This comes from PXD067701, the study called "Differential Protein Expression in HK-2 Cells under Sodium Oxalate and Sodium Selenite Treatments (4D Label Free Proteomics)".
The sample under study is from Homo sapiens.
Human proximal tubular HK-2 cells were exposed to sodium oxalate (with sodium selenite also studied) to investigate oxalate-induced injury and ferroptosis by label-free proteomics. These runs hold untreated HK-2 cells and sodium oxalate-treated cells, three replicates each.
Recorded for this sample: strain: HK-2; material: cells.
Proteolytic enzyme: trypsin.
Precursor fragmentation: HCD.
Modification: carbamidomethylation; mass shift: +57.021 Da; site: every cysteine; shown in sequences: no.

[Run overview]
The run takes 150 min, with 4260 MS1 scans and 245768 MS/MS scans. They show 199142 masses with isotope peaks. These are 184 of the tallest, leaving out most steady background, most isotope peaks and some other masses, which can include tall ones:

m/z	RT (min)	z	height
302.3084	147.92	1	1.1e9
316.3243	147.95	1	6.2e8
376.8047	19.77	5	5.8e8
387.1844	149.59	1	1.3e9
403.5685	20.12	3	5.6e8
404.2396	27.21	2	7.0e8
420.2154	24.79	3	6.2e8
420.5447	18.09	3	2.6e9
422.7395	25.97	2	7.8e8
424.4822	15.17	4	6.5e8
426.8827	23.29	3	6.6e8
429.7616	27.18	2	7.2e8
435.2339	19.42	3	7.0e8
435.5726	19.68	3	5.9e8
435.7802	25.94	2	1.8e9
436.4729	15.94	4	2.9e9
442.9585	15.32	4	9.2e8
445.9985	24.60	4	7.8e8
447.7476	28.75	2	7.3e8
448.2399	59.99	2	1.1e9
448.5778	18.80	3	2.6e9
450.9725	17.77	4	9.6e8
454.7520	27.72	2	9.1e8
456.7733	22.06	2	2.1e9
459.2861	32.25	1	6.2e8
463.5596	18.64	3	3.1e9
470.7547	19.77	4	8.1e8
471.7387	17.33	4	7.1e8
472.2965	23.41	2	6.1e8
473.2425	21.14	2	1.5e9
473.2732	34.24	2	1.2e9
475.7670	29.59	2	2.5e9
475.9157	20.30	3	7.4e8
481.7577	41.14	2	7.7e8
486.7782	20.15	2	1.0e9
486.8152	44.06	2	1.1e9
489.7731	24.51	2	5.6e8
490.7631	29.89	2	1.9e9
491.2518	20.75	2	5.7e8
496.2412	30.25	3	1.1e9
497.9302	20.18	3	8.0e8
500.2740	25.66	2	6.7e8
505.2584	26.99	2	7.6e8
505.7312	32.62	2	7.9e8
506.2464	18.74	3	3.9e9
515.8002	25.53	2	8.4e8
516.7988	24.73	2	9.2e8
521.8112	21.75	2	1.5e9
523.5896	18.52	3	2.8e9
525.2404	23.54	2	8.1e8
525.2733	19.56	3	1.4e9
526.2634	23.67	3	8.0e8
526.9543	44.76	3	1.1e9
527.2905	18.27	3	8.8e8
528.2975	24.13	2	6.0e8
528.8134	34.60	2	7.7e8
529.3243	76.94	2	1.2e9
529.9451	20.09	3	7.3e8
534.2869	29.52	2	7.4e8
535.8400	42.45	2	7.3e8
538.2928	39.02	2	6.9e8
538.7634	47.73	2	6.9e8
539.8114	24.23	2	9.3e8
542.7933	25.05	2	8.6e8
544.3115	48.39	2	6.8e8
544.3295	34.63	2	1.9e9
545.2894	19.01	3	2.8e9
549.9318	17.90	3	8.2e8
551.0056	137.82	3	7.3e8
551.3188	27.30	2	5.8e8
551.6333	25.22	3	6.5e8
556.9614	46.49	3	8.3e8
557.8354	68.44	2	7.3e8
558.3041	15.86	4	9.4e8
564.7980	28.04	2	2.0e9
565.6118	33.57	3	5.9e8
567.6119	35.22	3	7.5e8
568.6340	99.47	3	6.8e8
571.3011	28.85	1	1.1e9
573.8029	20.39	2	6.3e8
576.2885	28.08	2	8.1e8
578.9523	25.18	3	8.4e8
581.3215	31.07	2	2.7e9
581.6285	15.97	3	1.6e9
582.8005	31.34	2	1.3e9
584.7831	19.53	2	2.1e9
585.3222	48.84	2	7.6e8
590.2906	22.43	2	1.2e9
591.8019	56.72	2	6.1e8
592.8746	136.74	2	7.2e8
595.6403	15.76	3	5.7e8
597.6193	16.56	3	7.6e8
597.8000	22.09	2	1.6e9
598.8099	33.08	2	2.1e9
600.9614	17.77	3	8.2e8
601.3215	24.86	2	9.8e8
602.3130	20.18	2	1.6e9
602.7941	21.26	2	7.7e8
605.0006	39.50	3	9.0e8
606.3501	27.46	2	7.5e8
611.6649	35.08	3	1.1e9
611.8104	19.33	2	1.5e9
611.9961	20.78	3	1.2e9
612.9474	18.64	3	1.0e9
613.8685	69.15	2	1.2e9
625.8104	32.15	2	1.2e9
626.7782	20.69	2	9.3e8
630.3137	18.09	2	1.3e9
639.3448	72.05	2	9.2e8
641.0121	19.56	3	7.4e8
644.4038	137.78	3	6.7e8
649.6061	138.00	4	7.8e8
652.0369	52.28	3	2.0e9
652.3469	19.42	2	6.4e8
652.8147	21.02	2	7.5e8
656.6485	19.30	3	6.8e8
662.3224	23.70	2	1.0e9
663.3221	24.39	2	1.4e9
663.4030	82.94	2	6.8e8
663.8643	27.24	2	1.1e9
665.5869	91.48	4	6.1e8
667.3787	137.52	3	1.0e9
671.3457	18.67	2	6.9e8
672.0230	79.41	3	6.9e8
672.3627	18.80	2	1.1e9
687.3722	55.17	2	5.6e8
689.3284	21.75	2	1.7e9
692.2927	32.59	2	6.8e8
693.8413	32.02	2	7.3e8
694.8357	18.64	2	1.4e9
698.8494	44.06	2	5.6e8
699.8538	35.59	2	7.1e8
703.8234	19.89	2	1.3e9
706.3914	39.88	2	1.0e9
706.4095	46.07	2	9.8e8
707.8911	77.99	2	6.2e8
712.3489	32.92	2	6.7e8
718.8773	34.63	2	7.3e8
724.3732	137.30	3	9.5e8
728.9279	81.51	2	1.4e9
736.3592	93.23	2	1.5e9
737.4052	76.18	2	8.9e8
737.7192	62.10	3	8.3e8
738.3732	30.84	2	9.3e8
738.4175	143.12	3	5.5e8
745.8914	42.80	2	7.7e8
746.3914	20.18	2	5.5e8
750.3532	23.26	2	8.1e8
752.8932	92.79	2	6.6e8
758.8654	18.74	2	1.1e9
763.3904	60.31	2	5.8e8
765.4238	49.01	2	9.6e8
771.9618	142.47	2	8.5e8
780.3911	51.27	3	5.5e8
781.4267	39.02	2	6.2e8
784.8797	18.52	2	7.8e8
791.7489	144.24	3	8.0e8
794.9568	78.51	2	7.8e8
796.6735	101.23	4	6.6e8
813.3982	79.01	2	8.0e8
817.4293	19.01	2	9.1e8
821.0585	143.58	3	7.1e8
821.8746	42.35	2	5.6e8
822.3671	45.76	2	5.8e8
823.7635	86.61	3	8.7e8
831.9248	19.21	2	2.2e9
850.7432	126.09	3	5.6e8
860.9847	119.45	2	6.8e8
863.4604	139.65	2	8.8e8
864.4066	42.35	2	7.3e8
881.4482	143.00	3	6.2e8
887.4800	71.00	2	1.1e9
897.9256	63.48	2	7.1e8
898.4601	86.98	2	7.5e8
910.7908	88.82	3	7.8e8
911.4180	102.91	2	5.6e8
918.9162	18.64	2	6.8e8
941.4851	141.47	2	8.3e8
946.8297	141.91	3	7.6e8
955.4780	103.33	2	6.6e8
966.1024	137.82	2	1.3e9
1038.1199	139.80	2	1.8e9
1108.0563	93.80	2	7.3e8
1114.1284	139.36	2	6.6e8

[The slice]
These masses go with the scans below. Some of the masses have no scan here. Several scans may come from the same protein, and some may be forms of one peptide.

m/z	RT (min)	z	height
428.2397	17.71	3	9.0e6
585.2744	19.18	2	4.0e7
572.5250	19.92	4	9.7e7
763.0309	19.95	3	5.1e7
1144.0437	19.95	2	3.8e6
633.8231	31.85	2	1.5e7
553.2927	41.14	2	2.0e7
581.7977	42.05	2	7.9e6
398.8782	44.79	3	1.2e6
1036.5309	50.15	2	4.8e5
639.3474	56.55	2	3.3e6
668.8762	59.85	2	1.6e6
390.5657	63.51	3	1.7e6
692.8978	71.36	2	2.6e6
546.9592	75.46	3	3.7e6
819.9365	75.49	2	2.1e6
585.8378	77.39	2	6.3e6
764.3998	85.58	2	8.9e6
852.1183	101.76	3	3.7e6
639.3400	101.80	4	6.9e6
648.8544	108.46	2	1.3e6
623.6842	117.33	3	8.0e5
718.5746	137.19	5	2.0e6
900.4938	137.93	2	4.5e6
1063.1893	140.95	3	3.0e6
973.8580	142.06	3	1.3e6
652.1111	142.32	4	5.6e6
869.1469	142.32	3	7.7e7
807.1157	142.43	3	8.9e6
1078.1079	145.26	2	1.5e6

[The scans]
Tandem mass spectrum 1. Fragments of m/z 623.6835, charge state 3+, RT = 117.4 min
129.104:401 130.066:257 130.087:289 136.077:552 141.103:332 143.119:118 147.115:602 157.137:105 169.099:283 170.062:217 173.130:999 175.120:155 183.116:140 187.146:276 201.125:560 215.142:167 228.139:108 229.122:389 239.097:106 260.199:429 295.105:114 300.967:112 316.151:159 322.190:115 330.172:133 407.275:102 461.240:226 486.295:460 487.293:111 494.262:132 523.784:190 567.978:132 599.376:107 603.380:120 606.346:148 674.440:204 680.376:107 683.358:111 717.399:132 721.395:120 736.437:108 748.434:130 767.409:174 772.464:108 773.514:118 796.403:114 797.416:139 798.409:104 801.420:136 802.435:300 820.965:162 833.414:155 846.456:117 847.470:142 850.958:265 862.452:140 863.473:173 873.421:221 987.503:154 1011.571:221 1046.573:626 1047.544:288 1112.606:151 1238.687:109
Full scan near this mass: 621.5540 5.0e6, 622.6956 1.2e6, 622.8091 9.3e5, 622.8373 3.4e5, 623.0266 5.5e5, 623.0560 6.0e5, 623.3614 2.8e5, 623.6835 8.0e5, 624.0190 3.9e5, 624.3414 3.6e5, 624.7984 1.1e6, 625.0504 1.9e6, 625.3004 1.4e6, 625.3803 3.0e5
Top candidate: IDTSTLNLFQHLPELK (almost certain)
Protein: Neurobeachin-like protein 1 (NBEAL1, Q6ZS30)
Peaks accounted for: y1 at 147.12; a2 at 201.13; y4 at 486.30; y2 at 260.20; y1-18 at 129.10; b2 at 229.12; y1-17 at 130.09; y8 at 1011.57; y14(2+) at 820.97; b9-18 at 987.50; y7-17 at 847.47; b3 at 330.17; b14-18(2+) at 796.40; b12-18(2+) at 683.36; y10 at 1238.69; y6 at 736.44; y5 at 599.38

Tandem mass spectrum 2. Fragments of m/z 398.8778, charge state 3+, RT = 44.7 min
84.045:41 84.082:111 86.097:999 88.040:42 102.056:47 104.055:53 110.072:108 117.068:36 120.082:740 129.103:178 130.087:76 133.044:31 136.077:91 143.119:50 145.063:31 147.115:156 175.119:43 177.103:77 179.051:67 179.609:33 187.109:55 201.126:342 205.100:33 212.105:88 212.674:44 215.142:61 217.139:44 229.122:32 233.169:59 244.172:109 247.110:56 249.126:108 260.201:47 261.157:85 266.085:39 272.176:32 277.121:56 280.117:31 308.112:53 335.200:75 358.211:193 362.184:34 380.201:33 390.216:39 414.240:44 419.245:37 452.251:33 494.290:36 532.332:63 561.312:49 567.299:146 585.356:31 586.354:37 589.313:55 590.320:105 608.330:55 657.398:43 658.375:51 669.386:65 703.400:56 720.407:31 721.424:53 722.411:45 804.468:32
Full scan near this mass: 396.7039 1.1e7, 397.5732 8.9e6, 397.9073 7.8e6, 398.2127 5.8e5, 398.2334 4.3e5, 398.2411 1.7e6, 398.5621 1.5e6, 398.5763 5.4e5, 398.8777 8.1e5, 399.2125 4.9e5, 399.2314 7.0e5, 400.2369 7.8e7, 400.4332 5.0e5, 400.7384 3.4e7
Top candidate: SGFAYHLFPR (more likely than not)
Protein: ATP-dependent RNA helicase DHX30 (DHX30, Q7L2E3), if the peptide is right
Peaks accounted for: L/I immonium at 86.10; F immonium at 120.08; H immonium at 110.07; Y immonium at 136.08; internal-GF-28 at 177.10; y5(2+) at 335.20; y5 at 669.39; y4 at 532.33; y1 at 175.12; y3 at 419.25; a2 at 117.07; internal-GF at 205.10; y7(2+) at 452.25; y2 at 272.18; b2 at 145.06

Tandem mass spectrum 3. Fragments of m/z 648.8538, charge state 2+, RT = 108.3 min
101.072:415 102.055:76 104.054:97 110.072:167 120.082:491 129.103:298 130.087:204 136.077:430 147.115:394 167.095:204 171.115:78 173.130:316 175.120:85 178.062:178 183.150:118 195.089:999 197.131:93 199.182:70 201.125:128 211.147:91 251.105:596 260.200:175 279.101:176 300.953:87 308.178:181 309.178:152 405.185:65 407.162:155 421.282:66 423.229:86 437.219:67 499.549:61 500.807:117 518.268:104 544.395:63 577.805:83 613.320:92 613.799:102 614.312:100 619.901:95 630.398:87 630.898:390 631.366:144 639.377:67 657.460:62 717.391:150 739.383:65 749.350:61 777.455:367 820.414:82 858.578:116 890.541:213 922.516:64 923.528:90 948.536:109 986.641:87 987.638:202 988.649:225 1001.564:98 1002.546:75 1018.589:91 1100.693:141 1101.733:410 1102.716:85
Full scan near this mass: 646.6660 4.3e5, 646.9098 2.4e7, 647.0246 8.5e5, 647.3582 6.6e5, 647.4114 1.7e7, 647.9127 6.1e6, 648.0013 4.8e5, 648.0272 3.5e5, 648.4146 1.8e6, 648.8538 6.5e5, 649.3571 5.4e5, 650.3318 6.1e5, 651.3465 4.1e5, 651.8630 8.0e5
Top candidate: DYQIFQELIK (almost certain)
Protein: DNA-directed RNA polymerase I subunit RPA2 (POLR1B, Q9H9Y6)
Peaks accounted for: a2 at 251.11; F immonium at 120.08; Y immonium at 136.08; Q immonium at 101.07; y1 at 147.12; y6 at 777.46; y1-18 at 129.10; y7 at 890.54; y1-17 at 130.09; b2 at 279.10; y2 at 260.20; b3 at 407.16; y8-18(2+) at 500.81; internal-IFQE at 518.27; y8-17 at 1001.56; y8 at 1018.59; y5 at 630.40; E immonium at 102.06

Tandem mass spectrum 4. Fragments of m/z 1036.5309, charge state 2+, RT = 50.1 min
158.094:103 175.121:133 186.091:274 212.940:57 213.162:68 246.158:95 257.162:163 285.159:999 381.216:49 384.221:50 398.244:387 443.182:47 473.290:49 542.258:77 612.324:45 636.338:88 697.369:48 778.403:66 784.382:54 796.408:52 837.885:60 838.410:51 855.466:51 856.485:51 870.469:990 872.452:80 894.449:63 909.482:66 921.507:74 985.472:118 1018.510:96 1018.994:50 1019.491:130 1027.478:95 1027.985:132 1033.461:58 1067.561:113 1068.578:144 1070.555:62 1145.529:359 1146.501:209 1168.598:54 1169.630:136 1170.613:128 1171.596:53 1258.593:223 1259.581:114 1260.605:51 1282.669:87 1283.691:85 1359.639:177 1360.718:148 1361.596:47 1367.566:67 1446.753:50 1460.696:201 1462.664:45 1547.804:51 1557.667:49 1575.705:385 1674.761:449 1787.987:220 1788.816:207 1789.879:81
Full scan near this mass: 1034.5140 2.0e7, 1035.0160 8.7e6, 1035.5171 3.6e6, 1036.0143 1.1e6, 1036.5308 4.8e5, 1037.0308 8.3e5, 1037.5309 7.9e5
Top candidate: NAVIVDTTICDPHYNLAR (almost certain)
Protein: General transcription factor 3C polypeptide 1 (GTF3C1, Q12789)
Peaks accounted for: b3 at 285.16; y7 at 870.47; y14 at 1674.76; b4 at 398.24; y13 at 1575.71; y9 at 1145.53; b2 at 186.09; y10 at 1258.59; y12 at 1460.70; y11 at 1359.64; a3 at 257.16; y1 at 175.12; p-17(2+) at 1027.99; y8 at 985.47; a2 at 158.09; y2 at 246.16; y5 at 636.34; internal-VI at 213.16; y15(2+) at 894.45; y14(2+) at 837.89; b8-18 at 796.41; b4-17 at 381.22; y4 at 473.29; b6 at 612.32

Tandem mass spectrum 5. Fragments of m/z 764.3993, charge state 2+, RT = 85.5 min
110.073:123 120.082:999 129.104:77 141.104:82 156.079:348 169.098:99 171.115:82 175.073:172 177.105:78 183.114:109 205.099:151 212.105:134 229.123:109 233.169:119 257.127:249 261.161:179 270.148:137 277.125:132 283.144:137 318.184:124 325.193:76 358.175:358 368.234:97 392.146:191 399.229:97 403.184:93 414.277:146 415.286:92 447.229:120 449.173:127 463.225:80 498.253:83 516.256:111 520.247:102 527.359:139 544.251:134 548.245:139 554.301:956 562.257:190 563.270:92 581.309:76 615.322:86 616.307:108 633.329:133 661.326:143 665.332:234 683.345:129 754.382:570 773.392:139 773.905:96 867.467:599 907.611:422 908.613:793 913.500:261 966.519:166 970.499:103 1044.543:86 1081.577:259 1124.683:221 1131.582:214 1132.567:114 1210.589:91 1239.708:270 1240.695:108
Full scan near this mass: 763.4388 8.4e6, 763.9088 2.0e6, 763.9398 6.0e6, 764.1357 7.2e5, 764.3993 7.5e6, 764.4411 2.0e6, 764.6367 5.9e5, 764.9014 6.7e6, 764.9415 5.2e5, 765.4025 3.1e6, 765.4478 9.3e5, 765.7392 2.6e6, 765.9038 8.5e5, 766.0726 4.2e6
Top candidate: LGFEDVIAEPVTTH (almost certain)
Protein: Caveolin-2 (CAV2, P51636)
Peaks accounted for: F immonium at 120.08; y5 at 554.30; y8 at 867.47; y7 at 754.38; y3 at 358.18; y1 at 156.08; y10 at 1081.58; y2 at 257.13; y6-18 at 665.33; b5 at 562.26; internal-GF at 205.10; b6 at 661.33; b5-18 at 544.25; a6 at 633.33; y6 at 683.35; internal-GFED at 449.17; b3 at 318.18; H immonium at 110.07; b4 at 447.23; internal-DVIA at 399.23; b2 at 171.12; internal-GF-28 at 177.11

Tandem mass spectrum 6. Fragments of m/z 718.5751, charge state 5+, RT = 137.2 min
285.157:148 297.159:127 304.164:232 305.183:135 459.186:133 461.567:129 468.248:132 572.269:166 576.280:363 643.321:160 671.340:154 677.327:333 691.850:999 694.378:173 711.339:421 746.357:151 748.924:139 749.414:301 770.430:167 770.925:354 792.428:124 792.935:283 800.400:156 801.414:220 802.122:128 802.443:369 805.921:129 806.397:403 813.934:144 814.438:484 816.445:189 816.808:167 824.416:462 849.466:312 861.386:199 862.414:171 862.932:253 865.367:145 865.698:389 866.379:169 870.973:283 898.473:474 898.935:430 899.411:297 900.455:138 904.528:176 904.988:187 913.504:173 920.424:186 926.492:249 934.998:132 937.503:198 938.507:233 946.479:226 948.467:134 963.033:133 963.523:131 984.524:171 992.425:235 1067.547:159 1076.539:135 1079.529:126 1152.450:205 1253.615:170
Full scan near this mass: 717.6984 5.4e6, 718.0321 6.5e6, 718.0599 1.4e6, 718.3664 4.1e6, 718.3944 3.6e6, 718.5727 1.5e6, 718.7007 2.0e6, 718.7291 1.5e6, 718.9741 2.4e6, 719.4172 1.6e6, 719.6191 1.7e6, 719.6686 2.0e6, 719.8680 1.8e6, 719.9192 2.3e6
Top candidate: AHVESFNYAVHEGLGLAVQAIPPFEFAFKDER (about even)
Protein: DNA-directed RNA polymerase I subunit RPA2 (POLR1B, Q9H9Y6), if the peptide is right
Peaks accounted for: y11(2+) at 691.85; b15(2+) at 806.40; y5-17 at 677.33; b16(2+) at 862.93; y2 at 304.16; y10(2+) at 643.32; y11(3+) at 461.57
Probably mixed in: NSEQIVEVGEELINEYASK (3+, m/z 717.70): y3 at 305.18; b4 at 459.19; y4 at 468.25; b6 at 671.34; y6 at 711.34; y8 at 937.50

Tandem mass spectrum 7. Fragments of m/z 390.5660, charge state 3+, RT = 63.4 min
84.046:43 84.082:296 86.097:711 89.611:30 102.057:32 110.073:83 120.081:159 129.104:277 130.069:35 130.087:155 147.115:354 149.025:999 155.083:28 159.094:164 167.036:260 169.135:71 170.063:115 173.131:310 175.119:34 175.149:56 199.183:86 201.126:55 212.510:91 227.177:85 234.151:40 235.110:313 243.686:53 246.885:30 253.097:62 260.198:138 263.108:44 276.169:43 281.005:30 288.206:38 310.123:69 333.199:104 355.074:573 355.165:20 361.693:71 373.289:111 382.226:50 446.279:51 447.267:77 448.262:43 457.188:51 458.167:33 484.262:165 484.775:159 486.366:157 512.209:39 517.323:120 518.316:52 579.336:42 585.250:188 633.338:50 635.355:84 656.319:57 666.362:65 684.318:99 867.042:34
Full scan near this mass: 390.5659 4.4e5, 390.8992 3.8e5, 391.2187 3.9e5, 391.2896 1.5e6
Top candidate: DHGFAGVILIK (almost certain)
Protein: F-actin-capping protein subunit beta (CAPZB, P47756)
Peaks accounted for: L/I immonium at 86.10; y1 at 147.12; K-17 immonium at 84.08; y1-18 at 129.10; b6 at 585.25; F immonium at 120.08; y4 at 486.37; y1-17 at 130.09; y2 at 260.20; y3 at 373.29; b7 at 684.32; H immonium at 110.07; b3 at 310.12; b2 at 253.10; a7 at 656.32; y4(2+) at 243.69; b4 at 457.19

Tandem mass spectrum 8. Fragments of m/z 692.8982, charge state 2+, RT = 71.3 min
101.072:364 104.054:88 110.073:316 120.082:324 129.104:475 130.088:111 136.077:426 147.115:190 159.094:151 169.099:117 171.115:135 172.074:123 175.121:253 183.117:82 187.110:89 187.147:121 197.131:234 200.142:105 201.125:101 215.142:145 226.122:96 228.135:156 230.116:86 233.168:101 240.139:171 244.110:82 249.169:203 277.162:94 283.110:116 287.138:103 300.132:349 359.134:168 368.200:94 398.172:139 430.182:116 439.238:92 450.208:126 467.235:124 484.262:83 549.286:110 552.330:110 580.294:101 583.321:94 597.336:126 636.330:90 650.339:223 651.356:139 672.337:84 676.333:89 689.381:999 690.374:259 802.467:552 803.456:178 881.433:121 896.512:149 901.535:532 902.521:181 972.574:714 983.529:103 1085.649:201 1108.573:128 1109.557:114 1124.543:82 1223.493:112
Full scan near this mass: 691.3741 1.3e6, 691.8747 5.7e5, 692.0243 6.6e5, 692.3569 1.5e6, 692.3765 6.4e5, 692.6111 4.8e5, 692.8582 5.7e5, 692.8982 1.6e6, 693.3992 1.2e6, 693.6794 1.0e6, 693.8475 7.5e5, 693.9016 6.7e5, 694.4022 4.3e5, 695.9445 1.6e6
Top candidate: GNQLAVLPAGAFAR (almost certain)
Protein: Trophoblast glycoprotein (TPBG, Q13641)
Peaks accounted for: y7 at 689.38; y10 at 972.57; y8 at 802.47; y9 at 901.54; Q immonium at 101.07; b3 at 300.13; F immonium at 120.08; y1 at 175.12; y11 at 1085.65; b2 at 172.07; b3-17 at 283.11; internal-PAG at 226.12; b6 at 583.32

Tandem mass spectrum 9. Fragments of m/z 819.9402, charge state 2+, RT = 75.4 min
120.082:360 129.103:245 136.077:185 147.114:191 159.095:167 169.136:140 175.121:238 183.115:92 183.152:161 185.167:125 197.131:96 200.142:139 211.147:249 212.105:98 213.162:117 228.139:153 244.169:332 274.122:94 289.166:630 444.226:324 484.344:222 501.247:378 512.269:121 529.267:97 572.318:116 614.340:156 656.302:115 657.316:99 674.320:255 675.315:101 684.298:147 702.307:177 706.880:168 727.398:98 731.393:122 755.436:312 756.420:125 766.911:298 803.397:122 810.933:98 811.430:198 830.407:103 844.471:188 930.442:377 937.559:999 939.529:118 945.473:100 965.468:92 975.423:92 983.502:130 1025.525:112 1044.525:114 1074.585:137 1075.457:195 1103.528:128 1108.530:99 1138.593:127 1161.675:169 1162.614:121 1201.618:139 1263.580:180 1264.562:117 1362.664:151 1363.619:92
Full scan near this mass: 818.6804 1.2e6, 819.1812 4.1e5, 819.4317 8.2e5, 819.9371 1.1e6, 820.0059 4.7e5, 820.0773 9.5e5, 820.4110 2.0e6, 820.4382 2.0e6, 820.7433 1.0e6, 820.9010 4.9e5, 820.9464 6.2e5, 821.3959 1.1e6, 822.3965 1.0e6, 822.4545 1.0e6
Top candidate: GSFWSHPLLIPDNR (highly likely)
Protein: EH domain-containing protein 1 (EHD1, Q9H4M9) (or a close relative)
Peaks accounted for: y8 at 937.56; y2 at 289.17; y4 at 501.25; F immonium at 120.08; y1 at 175.12; p-17(2+) at 811.43; b6 at 702.31; W immonium at 159.10; y5 at 614.34; b6-18 at 684.30; y10-18(2+) at 572.32; b9 at 1025.53; p-18(2+) at 810.93; b3-18 at 274.12

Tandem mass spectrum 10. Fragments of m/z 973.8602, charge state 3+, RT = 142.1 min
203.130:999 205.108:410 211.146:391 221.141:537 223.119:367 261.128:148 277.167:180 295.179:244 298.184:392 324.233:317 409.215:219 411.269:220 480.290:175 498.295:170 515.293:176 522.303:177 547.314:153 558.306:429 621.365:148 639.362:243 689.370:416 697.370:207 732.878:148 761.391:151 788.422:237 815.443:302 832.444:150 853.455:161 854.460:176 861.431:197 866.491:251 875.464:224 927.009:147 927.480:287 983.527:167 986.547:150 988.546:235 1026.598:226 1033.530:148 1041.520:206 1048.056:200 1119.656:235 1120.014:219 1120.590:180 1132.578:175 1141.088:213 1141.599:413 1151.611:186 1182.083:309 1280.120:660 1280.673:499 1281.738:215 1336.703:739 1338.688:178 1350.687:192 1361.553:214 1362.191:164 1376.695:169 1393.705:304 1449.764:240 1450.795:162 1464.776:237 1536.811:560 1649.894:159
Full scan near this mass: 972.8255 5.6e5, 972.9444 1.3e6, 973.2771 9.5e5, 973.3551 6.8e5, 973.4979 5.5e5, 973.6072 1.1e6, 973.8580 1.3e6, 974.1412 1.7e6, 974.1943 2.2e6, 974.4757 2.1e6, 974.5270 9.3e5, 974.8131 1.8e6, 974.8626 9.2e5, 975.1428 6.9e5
Top candidate: VSEPLLWELFLQAGPVVNTHMPK(carb)DR (less likely)
Protein: Splicing factor 3B subunit 4 (SF3B4, Q15427), if the peptide is right
Peaks accounted for: y11 at 1336.70; y4 at 558.31; y19(2+) isotope at 1141.60; y12 at 1393.71; b6 at 639.36; y13 at 1464.78; y19(2+) at 1141.09; y12(2+) at 697.37; y18(2+) at 1048.06; y19-17(2+) at 1132.58; y12-17 at 1376.70; y17(2+) at 983.53; y15(2+) at 853.46; b6-18 at 621.37; y13(2+) at 732.88

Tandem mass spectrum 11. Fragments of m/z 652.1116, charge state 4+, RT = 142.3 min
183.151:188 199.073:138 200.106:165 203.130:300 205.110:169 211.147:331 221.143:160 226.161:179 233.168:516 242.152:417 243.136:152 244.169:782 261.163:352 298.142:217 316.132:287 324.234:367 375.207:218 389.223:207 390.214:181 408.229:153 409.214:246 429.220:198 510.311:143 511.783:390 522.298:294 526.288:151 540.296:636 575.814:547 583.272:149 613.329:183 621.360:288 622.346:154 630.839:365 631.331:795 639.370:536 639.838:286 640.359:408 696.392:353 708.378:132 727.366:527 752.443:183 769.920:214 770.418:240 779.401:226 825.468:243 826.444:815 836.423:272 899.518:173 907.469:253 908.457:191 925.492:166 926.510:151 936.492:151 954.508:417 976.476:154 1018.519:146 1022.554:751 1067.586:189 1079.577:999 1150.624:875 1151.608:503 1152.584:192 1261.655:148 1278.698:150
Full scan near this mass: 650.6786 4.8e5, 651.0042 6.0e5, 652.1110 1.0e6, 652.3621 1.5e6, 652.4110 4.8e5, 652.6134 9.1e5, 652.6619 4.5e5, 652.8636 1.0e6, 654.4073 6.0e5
Top candidate: VSEPLLWELFLQAGPVVNTHMPK (almost certain)
Protein: Splicing factor 3B subunit 4 (SF3B4, Q15427)
Peaks accounted for: y10 at 1079.58; y11 at 1150.62; y15(2+) at 826.44; y12-17(2+) at 631.33; y2 at 244.17; y9 at 1022.55; y10(2+) at 540.30; y11(2+) at 575.81; b6 at 639.37; y6 at 727.37; internal-LF-28 at 233.17; internal-LQ at 242.15; b8 at 954.51; y9(2+) at 511.78; internal-PLL at 324.23; y12-18(2+) at 630.84; y13(2+) at 696.39; internal-LF at 261.16; internal-PL at 211.15; b6-18 at 621.36; internal-WE at 316.13; y12(2+) at 639.84; y8-18 at 907.47; b7 at 825.47; y14(2+) isotope at 770.42; y3 at 375.21; b3-18 at 298.14; y14(2+) at 769.92; internal-FLQ at 389.22; internal-LWE at 429.22; y8-17 at 908.46; b9 at 1067.59; internal-PL-28 at 183.15; internal-PLLWEL at 752.44; y5 at 613.33; y5(3+) at 205.11; y8 at 925.49; internal-QA at 200.11; internal-EL at 243.14; a8 at 926.51; b8-18 at 936.49; b5 at 526.29; y12 at 1278.70; y12-17 at 1261.66; internal-PLLW at 510.31

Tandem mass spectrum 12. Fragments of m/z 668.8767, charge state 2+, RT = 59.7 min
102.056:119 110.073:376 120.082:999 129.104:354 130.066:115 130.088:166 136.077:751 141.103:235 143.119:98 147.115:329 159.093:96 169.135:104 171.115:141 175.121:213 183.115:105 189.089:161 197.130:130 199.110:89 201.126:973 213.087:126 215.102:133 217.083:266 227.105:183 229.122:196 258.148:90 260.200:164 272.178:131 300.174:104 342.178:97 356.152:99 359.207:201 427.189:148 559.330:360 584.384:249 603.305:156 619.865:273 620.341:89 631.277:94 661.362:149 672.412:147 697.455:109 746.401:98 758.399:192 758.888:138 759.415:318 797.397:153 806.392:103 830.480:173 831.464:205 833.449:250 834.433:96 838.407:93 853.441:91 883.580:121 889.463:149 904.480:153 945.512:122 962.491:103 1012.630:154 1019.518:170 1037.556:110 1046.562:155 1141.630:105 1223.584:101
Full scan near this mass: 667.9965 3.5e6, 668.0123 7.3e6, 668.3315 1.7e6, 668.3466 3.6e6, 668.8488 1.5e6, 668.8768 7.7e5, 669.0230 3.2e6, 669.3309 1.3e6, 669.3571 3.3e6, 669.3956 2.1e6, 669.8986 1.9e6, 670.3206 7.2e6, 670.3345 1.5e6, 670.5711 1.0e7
Top candidate: unassigned

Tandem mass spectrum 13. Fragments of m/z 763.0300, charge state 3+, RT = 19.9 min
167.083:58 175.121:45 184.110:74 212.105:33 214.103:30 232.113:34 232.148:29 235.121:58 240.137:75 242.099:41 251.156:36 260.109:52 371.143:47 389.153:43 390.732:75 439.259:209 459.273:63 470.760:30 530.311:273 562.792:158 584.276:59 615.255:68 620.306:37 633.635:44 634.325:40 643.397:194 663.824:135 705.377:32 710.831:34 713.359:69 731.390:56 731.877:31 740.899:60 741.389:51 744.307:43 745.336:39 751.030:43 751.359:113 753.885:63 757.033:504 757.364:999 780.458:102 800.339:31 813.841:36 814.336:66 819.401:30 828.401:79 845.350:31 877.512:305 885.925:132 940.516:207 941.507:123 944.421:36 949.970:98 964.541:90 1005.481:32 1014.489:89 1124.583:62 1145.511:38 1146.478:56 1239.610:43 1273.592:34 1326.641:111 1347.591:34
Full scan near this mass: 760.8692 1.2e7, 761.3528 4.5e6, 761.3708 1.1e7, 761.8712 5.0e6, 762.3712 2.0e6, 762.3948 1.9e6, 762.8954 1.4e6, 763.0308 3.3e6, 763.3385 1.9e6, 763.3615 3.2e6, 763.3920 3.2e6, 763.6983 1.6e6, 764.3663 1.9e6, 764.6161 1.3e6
Top candidate: QMEKDETVSDCSPHIANIGR (almost certain)
Protein: F-actin-capping protein subunit beta (CAPZB, P47756)
Peaks accounted for: y8 at 877.51; y5 at 530.31; y8(2+) at 439.26; y6 at 643.40; y10(2+) at 562.79; y12(2+) at 663.82; y16(2+) at 885.93; y12 at 1326.64; y7 at 780.46; y17(2+) at 949.97; y9 at 964.54; y18(2+) at 1014.49; y15(2+) at 828.40; y7(2+) at 390.73; y13(2+) at 713.36; b5-17 at 615.26; b14-17(2+) at 814.34; y4 at 459.27; y10 at 1124.58; internal-PH at 235.12; b10-17 at 1146.48; b2 at 260.11; b3-18 at 371.14; y1 at 175.12; y11 at 1239.61; b3 at 389.15; b2-18 at 242.10; y11(2+) at 620.31; b8-17 at 944.42; b14-18(2+) at 813.84; a2 at 232.11; y18-18(2+) at 1005.48; b7-17 at 845.35; y15-18(2+) at 819.40

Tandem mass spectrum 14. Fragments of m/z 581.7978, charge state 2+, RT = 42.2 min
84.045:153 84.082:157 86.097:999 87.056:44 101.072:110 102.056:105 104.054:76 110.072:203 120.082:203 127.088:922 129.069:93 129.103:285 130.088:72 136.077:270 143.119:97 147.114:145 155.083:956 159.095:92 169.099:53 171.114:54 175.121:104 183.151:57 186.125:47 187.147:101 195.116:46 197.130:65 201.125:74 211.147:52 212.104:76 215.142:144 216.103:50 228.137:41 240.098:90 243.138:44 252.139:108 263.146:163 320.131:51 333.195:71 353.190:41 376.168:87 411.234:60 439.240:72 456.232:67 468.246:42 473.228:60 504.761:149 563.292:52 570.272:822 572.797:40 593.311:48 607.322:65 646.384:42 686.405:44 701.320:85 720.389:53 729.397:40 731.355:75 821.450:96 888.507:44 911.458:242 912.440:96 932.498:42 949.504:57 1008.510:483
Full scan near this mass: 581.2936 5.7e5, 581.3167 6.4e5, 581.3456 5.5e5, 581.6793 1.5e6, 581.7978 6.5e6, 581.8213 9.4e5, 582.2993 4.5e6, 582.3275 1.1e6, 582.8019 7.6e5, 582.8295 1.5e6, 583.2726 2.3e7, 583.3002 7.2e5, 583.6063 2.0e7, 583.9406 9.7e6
Top candidate: GPPPLMPPHGY (highly likely)
Protein: Splicing factor 3B subunit 4 (SF3B4, Q15427)
Peaks accounted for: L/I immonium at 86.10; b2 at 155.08; a2 at 127.09; y5 at 570.27; y9 at 1008.51; Y immonium at 136.08; y8 at 911.46; H immonium at 110.07; y9(2+) at 504.76; b3 at 252.14; y3 at 376.17; y6 at 701.32; M immonium at 104.05; y8(2+) at 456.23; y4 at 473.23; internal-PL-28 at 183.15; internal-PL at 211.15; b6 at 593.31; internal-PP at 195.12; p-18(2+) at 572.80

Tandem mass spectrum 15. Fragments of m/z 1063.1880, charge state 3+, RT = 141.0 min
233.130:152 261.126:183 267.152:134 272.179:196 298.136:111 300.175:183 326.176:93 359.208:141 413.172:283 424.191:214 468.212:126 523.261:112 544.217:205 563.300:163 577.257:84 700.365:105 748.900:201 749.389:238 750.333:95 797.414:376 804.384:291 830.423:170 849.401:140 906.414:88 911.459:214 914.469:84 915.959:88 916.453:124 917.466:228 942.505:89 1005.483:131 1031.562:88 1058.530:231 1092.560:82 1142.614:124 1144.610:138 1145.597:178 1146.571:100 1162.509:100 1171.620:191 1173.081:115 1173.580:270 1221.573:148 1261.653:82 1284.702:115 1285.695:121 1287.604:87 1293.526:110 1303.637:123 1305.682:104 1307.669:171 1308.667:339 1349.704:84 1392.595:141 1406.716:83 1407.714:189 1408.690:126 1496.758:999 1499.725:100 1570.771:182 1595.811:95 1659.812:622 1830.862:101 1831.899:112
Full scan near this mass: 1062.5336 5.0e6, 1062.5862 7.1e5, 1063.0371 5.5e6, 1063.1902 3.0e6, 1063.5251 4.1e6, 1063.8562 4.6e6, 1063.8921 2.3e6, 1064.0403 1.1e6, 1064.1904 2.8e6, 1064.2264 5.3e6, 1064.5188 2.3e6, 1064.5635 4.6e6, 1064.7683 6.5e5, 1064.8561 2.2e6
Top candidate: LWPAEDMPFTESGMVPDILFNPHGFPSR (highly likely)
Protein: DNA-directed RNA polymerase I subunit RPA2 (POLR1B, Q9H9Y6)
Peaks accounted for: y13 at 1496.76; y7 at 797.41; internal-PAED at 413.17; y21(2+) isotope at 1173.58; y9 at 1058.53; y8 at 911.46; internal-PAEDM at 544.22; y13(2+) at 748.90; a2 at 272.18; y10 at 1171.62; b2 at 300.18; y5 at 563.30; y3 at 359.21; y11 isotope at 1285.70; y11 at 1284.70; y21(2+) at 1173.08; y6 at 700.37; y14 at 1595.81; internal-PDI at 326.18; y23-17(2+) at 1287.60
Probably mixed in: FFPYYVYNIIGGLDEEGK (2+, m/z 1062.53): y5 at 577.26; y8 at 804.38; y9 at 917.47; y12 at 1307.67

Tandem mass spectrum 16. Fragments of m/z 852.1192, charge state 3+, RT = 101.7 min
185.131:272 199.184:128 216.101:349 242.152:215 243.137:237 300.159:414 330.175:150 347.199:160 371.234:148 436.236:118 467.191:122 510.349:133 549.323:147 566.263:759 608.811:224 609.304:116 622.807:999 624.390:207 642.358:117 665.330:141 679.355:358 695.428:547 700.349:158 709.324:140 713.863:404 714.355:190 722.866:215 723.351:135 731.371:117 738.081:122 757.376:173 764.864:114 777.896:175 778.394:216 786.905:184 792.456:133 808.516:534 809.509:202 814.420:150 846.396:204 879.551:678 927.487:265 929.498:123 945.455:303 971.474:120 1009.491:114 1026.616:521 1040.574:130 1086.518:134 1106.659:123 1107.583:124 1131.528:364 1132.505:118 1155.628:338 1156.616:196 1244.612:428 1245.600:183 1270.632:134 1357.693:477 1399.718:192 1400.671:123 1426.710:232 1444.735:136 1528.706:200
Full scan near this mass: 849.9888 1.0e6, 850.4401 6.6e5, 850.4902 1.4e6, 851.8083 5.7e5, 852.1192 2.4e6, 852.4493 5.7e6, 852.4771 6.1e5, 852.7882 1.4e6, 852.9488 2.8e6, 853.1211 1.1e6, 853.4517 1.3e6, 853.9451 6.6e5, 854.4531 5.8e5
Top candidate: LADVDKDGLLDDEEFALANHLIK (almost certain)
Protein: EH domain-containing protein 1 (EHD1, Q9H4M9)
Peaks accounted for: y8 at 879.55; y6 at 695.43; y7 at 808.52; y9 at 1026.62; b3 at 300.16; b2 at 185.13; b9 at 927.49; y5 at 624.39; b14 at 1528.71; b7 at 757.38; b13(2+) at 700.35; y14(2+) at 814.42; b12 at 1270.63; y4 at 510.35; b10 at 1040.57; internal-LANH at 436.24; b6 at 642.36; b14(2+) at 764.86

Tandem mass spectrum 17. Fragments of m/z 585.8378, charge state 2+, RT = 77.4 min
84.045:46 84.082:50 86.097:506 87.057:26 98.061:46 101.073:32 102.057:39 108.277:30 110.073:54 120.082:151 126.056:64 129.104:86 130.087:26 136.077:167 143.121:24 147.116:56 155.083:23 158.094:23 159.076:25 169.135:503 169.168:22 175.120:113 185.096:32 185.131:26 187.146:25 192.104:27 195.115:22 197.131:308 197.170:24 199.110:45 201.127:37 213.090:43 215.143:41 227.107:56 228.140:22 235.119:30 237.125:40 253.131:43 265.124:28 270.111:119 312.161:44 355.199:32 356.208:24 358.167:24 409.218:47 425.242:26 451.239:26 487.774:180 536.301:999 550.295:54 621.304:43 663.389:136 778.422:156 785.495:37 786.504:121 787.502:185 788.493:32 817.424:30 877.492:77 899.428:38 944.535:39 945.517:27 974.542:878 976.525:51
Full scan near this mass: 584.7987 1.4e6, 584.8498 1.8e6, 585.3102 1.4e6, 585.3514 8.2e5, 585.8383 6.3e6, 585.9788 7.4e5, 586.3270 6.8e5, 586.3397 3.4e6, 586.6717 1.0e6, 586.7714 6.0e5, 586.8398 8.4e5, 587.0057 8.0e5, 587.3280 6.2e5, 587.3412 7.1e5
Top candidate: VPPVDIVFER (almost certain)
Protein: General transcription factor 3C polypeptide 1 (GTF3C1, Q12789)
Peaks accounted for: y9(2+) at 536.30; y8 at 974.54; L/I immonium at 86.10; a2 at 169.14; b2 at 197.13; y8(2+) at 487.77; y6 at 778.42; F immonium at 120.08; y5 at 663.39; y1 at 175.12; y7 at 877.49; y4 at 550.30; E-18 immonium at 84.05; internal-PVD at 312.16; E immonium at 102.06; y3 at 451.24; internal-PVDI at 425.24; y1-17 at 158.09; internal-PP at 195.12

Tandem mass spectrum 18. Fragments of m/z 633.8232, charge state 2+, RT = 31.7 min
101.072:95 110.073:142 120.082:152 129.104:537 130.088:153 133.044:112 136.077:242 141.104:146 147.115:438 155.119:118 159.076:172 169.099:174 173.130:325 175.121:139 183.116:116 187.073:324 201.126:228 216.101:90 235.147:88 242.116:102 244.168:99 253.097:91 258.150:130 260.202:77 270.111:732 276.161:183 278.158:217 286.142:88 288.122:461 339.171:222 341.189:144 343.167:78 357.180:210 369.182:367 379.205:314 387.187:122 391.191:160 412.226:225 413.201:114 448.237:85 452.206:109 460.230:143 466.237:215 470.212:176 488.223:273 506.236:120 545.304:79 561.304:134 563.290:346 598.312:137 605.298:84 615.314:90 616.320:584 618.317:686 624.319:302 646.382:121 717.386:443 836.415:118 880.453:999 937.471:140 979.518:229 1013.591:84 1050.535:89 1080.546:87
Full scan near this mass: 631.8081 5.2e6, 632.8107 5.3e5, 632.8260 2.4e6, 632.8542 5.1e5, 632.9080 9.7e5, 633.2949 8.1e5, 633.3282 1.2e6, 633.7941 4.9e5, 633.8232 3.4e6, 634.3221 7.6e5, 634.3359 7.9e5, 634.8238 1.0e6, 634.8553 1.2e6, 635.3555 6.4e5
Top candidate: DATVYVGGLDEK (almost certain)
Protein: Splicing factor 3B subunit 4 (SF3B4, Q15427)
Peaks accounted for: y8 at 880.45; b3-18 at 270.11; y6 at 618.32; y1-18 at 129.10; b3 at 288.12; y7 at 717.39; y1 at 147.12; b4-18 at 369.18; b2 at 187.07; Y immonium at 136.08; y9 at 979.52; y2 at 276.16; a2 at 159.08; y3 at 391.19; y1-17 at 130.09; y2-18 at 258.15; internal-GLD at 286.14; internal-GGLD at 343.17

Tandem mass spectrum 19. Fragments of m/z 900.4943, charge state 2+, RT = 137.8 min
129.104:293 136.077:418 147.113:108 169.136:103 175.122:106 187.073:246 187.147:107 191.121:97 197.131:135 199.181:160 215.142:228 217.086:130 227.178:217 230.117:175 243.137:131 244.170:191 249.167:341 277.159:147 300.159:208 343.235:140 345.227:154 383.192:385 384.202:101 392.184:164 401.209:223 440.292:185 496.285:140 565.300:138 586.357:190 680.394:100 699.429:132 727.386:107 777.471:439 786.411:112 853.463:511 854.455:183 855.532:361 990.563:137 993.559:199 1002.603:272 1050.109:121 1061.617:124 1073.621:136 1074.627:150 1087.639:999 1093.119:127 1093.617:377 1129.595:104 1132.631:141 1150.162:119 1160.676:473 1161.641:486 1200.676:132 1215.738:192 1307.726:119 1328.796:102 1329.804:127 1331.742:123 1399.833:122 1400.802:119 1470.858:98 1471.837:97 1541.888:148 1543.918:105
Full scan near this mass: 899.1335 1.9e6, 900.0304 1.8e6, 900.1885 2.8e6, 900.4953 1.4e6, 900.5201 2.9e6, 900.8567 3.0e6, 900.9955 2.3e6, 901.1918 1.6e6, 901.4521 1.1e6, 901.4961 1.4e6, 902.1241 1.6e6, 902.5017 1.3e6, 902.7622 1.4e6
Top candidate: LYDTFSAFGVILQTPK (almost certain)
Protein: Splicing factor 3B subunit 4 (SF3B4, Q15427)
Peaks accounted for: y11 at 1160.68; Y immonium at 136.08; y8 at 855.53; y1-18 at 129.10; y9 at 1002.60; y2 at 244.17; y5 at 586.36; b3 at 392.18; y10 isotope at 1074.63; b2 at 277.16; y10 at 1073.62; y6 at 699.43; y12 at 1307.73; y1 at 147.11

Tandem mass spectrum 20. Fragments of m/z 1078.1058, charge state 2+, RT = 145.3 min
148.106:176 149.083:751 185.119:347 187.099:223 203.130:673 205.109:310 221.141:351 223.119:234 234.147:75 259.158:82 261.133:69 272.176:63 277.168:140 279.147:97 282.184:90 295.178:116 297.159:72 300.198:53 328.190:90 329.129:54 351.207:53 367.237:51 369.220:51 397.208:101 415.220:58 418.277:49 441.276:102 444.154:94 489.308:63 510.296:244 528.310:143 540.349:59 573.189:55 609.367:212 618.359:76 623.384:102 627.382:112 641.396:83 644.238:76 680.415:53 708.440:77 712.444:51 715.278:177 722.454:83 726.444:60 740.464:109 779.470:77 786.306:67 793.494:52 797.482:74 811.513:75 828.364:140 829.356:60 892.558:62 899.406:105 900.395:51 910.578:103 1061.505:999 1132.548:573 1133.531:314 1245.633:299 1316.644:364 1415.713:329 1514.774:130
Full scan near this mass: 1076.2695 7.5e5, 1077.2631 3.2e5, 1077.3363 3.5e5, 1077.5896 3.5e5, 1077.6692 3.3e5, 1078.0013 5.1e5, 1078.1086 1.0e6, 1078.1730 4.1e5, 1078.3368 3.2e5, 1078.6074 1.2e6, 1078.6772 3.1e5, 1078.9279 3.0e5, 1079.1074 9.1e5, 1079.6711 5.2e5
Top candidate: LSVLDLVVALAPCADEAAISK (highly likely)
Protein: RRP12-like protein (RRP12, Q5JTH9)
Peaks accounted for: y10 at 1061.51; y11 at 1132.55; y13 at 1316.64; y14 at 1415.71; y12 at 1245.63; b5-18 at 510.30; b5 at 528.31; y15 at 1514.77; b7 at 740.46; b9 at 910.58; internal-VLDL at 441.28; b6-18 at 623.38; b3-18 at 282.18; internal-VLD at 328.19; b6 at 641.40; b7-18 at 722.45; y6 at 618.36; internal-PCADEA at 644.24; y2 at 234.15; y5 at 489.31; b9-18 at 892.56; internal-APC at 329.13; b3 at 300.20; y4 at 418.28

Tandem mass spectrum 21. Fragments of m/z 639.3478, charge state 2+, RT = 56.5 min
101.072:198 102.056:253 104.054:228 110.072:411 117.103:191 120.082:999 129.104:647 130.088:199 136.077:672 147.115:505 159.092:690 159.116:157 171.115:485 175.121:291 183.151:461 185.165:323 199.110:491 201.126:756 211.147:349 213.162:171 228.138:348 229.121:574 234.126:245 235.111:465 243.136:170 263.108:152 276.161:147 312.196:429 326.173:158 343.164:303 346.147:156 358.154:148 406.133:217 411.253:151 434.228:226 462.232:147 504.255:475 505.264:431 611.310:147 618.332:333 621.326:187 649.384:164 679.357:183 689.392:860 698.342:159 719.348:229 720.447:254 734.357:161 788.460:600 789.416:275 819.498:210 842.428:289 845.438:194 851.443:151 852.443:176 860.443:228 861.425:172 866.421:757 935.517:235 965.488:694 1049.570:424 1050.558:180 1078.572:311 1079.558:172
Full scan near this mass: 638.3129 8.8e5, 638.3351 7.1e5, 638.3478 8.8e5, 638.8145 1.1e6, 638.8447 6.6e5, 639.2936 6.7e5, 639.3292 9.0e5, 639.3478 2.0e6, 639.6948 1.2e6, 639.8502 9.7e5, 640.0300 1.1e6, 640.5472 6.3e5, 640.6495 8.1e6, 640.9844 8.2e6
Top candidate: VENFVALATGEK (almost certain)
Protein: Peptidyl-prolyl cis-trans isomerase C (PPIC, P45877)
Peaks accounted for: F immonium at 120.08; y7 at 689.39; a2 at 201.13; y1-18 at 129.10; y8 at 788.46; b2 at 229.12; y1 at 147.12; y5 at 505.26; y10 at 1049.57; b3 at 343.16; E immonium at 102.06; y9 at 935.52; y4 at 434.23; y1-17 at 130.09; y2 at 276.16

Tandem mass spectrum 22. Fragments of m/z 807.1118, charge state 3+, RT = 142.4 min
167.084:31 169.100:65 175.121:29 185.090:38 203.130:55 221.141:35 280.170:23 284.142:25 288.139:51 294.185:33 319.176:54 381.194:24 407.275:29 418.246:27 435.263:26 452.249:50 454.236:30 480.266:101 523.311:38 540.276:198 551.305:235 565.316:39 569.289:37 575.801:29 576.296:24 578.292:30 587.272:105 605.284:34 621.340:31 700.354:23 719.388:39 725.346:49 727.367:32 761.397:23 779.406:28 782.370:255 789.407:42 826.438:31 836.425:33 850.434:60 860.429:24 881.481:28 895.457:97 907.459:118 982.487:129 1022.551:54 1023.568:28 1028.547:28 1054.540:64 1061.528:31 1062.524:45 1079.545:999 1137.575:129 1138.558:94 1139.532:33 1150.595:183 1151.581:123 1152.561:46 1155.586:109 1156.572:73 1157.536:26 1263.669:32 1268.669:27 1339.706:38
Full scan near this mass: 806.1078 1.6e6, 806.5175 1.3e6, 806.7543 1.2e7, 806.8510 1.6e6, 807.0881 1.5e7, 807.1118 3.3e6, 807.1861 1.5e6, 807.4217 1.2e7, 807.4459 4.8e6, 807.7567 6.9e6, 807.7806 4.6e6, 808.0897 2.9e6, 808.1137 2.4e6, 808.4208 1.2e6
Relative to scan 11, this peptide measures about 186.10 Da lighter. Shared peaks include scan 11's y6, y9 and y11(2+). Shifted by that mass: that scan's b9 to 881.48 (b7 here).
Top candidate: EPLLWELFLQAGPVVNTHMPK (more likely than not)
Protein: Splicing factor 3B subunit 4 (SF3B4, Q15427), if the peptide is right
Peaks accounted for: b19-18(2+) at 1079.55; y10(2+) at 540.28; y11 at 1150.60; y9 at 1022.55; y10-17 at 1062.52; y6 at 727.37; b5-18 at 621.34; y7 at 826.44; y8-18(2+) at 454.24; y11(2+) at 575.80; b7 at 881.48; b8 at 1028.55; b4-18 at 435.26; y14-17(2+) at 761.40

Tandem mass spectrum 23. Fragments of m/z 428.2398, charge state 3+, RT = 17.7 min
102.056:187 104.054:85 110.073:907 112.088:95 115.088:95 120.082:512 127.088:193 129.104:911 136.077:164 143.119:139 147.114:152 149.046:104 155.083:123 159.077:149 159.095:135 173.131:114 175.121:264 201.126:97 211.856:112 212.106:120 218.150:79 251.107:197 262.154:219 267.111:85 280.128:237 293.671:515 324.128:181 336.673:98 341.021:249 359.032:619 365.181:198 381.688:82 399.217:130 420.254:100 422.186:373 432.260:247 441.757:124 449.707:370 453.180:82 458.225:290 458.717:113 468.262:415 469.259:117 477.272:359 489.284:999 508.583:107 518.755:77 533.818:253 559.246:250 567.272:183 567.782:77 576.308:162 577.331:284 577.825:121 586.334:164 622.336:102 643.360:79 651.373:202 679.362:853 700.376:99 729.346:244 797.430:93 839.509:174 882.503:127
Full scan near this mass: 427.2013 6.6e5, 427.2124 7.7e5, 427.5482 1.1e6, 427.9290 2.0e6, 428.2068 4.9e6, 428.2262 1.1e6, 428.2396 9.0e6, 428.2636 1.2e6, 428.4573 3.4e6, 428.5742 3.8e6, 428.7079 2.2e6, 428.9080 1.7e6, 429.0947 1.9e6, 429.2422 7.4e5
Top candidate: ESIRPGGPGGLSR (almost certain)
Protein: ATP-dependent RNA helicase DHX30 (DHX30, Q7L2E3)
Peaks accounted for: y5 at 489.28; b7-18 at 679.36; y6(2+) at 293.67; b4-18 at 468.26; y10(2+) at 477.27; y12(2+) at 577.33; y1 at 175.12; y11(2+) at 533.82; y4 at 432.26; y2 at 262.15; a1 at 102.06; y6 at 586.33; y9(2+) at 399.22; internal-PGG at 212.11; b6-18 at 622.34; y8 at 700.38; R-17 immonium at 112.09; y9 at 797.43; y7 at 643.36

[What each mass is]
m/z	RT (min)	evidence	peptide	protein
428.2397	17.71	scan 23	ESIRPGGPGGLSR	DHX30
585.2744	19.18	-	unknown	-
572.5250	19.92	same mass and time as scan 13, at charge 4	QMEKDETVSDCSPHIANIGR	CAPZB
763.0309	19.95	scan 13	QMEKDETVSDCSPHIANIGR	CAPZB
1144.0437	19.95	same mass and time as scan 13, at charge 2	QMEKDETVSDCSPHIANIGR	CAPZB
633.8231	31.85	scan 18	DATVYVGGLDEK	SF3B4
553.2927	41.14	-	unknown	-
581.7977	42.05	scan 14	GPPPLMPPHGY	SF3B4
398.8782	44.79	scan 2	SGFAYHLFPR (uncertain)	DHX30, if the peptide is right
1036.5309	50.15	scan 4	NAVIVDTTICDPHYNLAR	GTF3C1
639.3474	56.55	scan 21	VENFVALATGEK	PPIC
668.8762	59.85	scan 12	unknown	-
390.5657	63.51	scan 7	DHGFAGVILIK	CAPZB
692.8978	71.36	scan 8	GNQLAVLPAGAFAR	TPBG
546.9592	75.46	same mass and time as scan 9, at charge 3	GSFWSHPLLIPDNR	EHD1 (or a close relative)
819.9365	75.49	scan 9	GSFWSHPLLIPDNR	EHD1 (or a close relative)
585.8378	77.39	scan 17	VPPVDIVFER	GTF3C1
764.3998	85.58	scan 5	LGFEDVIAEPVTTH	CAV2
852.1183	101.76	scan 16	LADVDKDGLLDDEEFALANHLIK	EHD1
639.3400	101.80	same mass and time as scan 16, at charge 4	LADVDKDGLLDDEEFALANHLIK	EHD1
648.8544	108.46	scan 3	DYQIFQELIK	POLR1B
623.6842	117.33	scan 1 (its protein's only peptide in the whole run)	IDTSTLNLFQHLPELK	NBEAL1 (rests on one peptide)
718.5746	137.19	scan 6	AHVESFNYAVHEGLGLAVQAIPPFEFAFKDER (uncertain)	POLR1B, if the peptide is right
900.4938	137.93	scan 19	LYDTFSAFGVILQTPK	SF3B4
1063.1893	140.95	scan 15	LWPAEDMPFTESGMVPDILFNPHGFPSR	POLR1B
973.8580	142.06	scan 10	VSEPLLWELFLQAGPVVNTHMPK(carb)DR (only a guess)	SF3B4, if the peptide is right
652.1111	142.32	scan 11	VSEPLLWELFLQAGPVVNTHMPK	SF3B4
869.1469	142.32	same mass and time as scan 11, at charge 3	VSEPLLWELFLQAGPVVNTHMPK	SF3B4
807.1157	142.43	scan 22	EPLLWELFLQAGPVVNTHMPK (uncertain)	SF3B4, if the peptide is right
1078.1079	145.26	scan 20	LSVLDLVVALAPCADEAAISK	RRP12

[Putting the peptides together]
- Scans 3 and 15: 2 peptides of DNA-directed RNA polymerase I subunit RPA2 (POLR1B, Q9H9Y6). These scans cover residues 261-270 and 896-923 of its 1135 residues. Scan 6 may belong here too.
- Scans 4 and 17: 2 peptides of General transcription factor 3C polypeptide 1 (GTF3C1, Q12789). These scans cover residues 357-366 and 999-1016 of its 2109 residues.
- Scans 7 and 13: 2 peptides of F-actin-capping protein subunit beta (CAPZB, P47756). These scans cover residues 125-135 and 196-215 of its 272 residues.
- Scans 9 and 16: 2 peptides of EH domain-containing protein 1 (EHD1, Q9H4M9). These scans cover residues 255-268 and 487-509 of its 534 residues. 1 of the peptides could also come from a close relative.
- Scans 11, 14, 18 and 19: 4 peptides of Splicing factor 3B subunit 4 (SF3B4, Q15427). These scans cover residues 12-46, 116-131 and 375-385 of its 424 residues. Scans 10 and 22 may belong here too.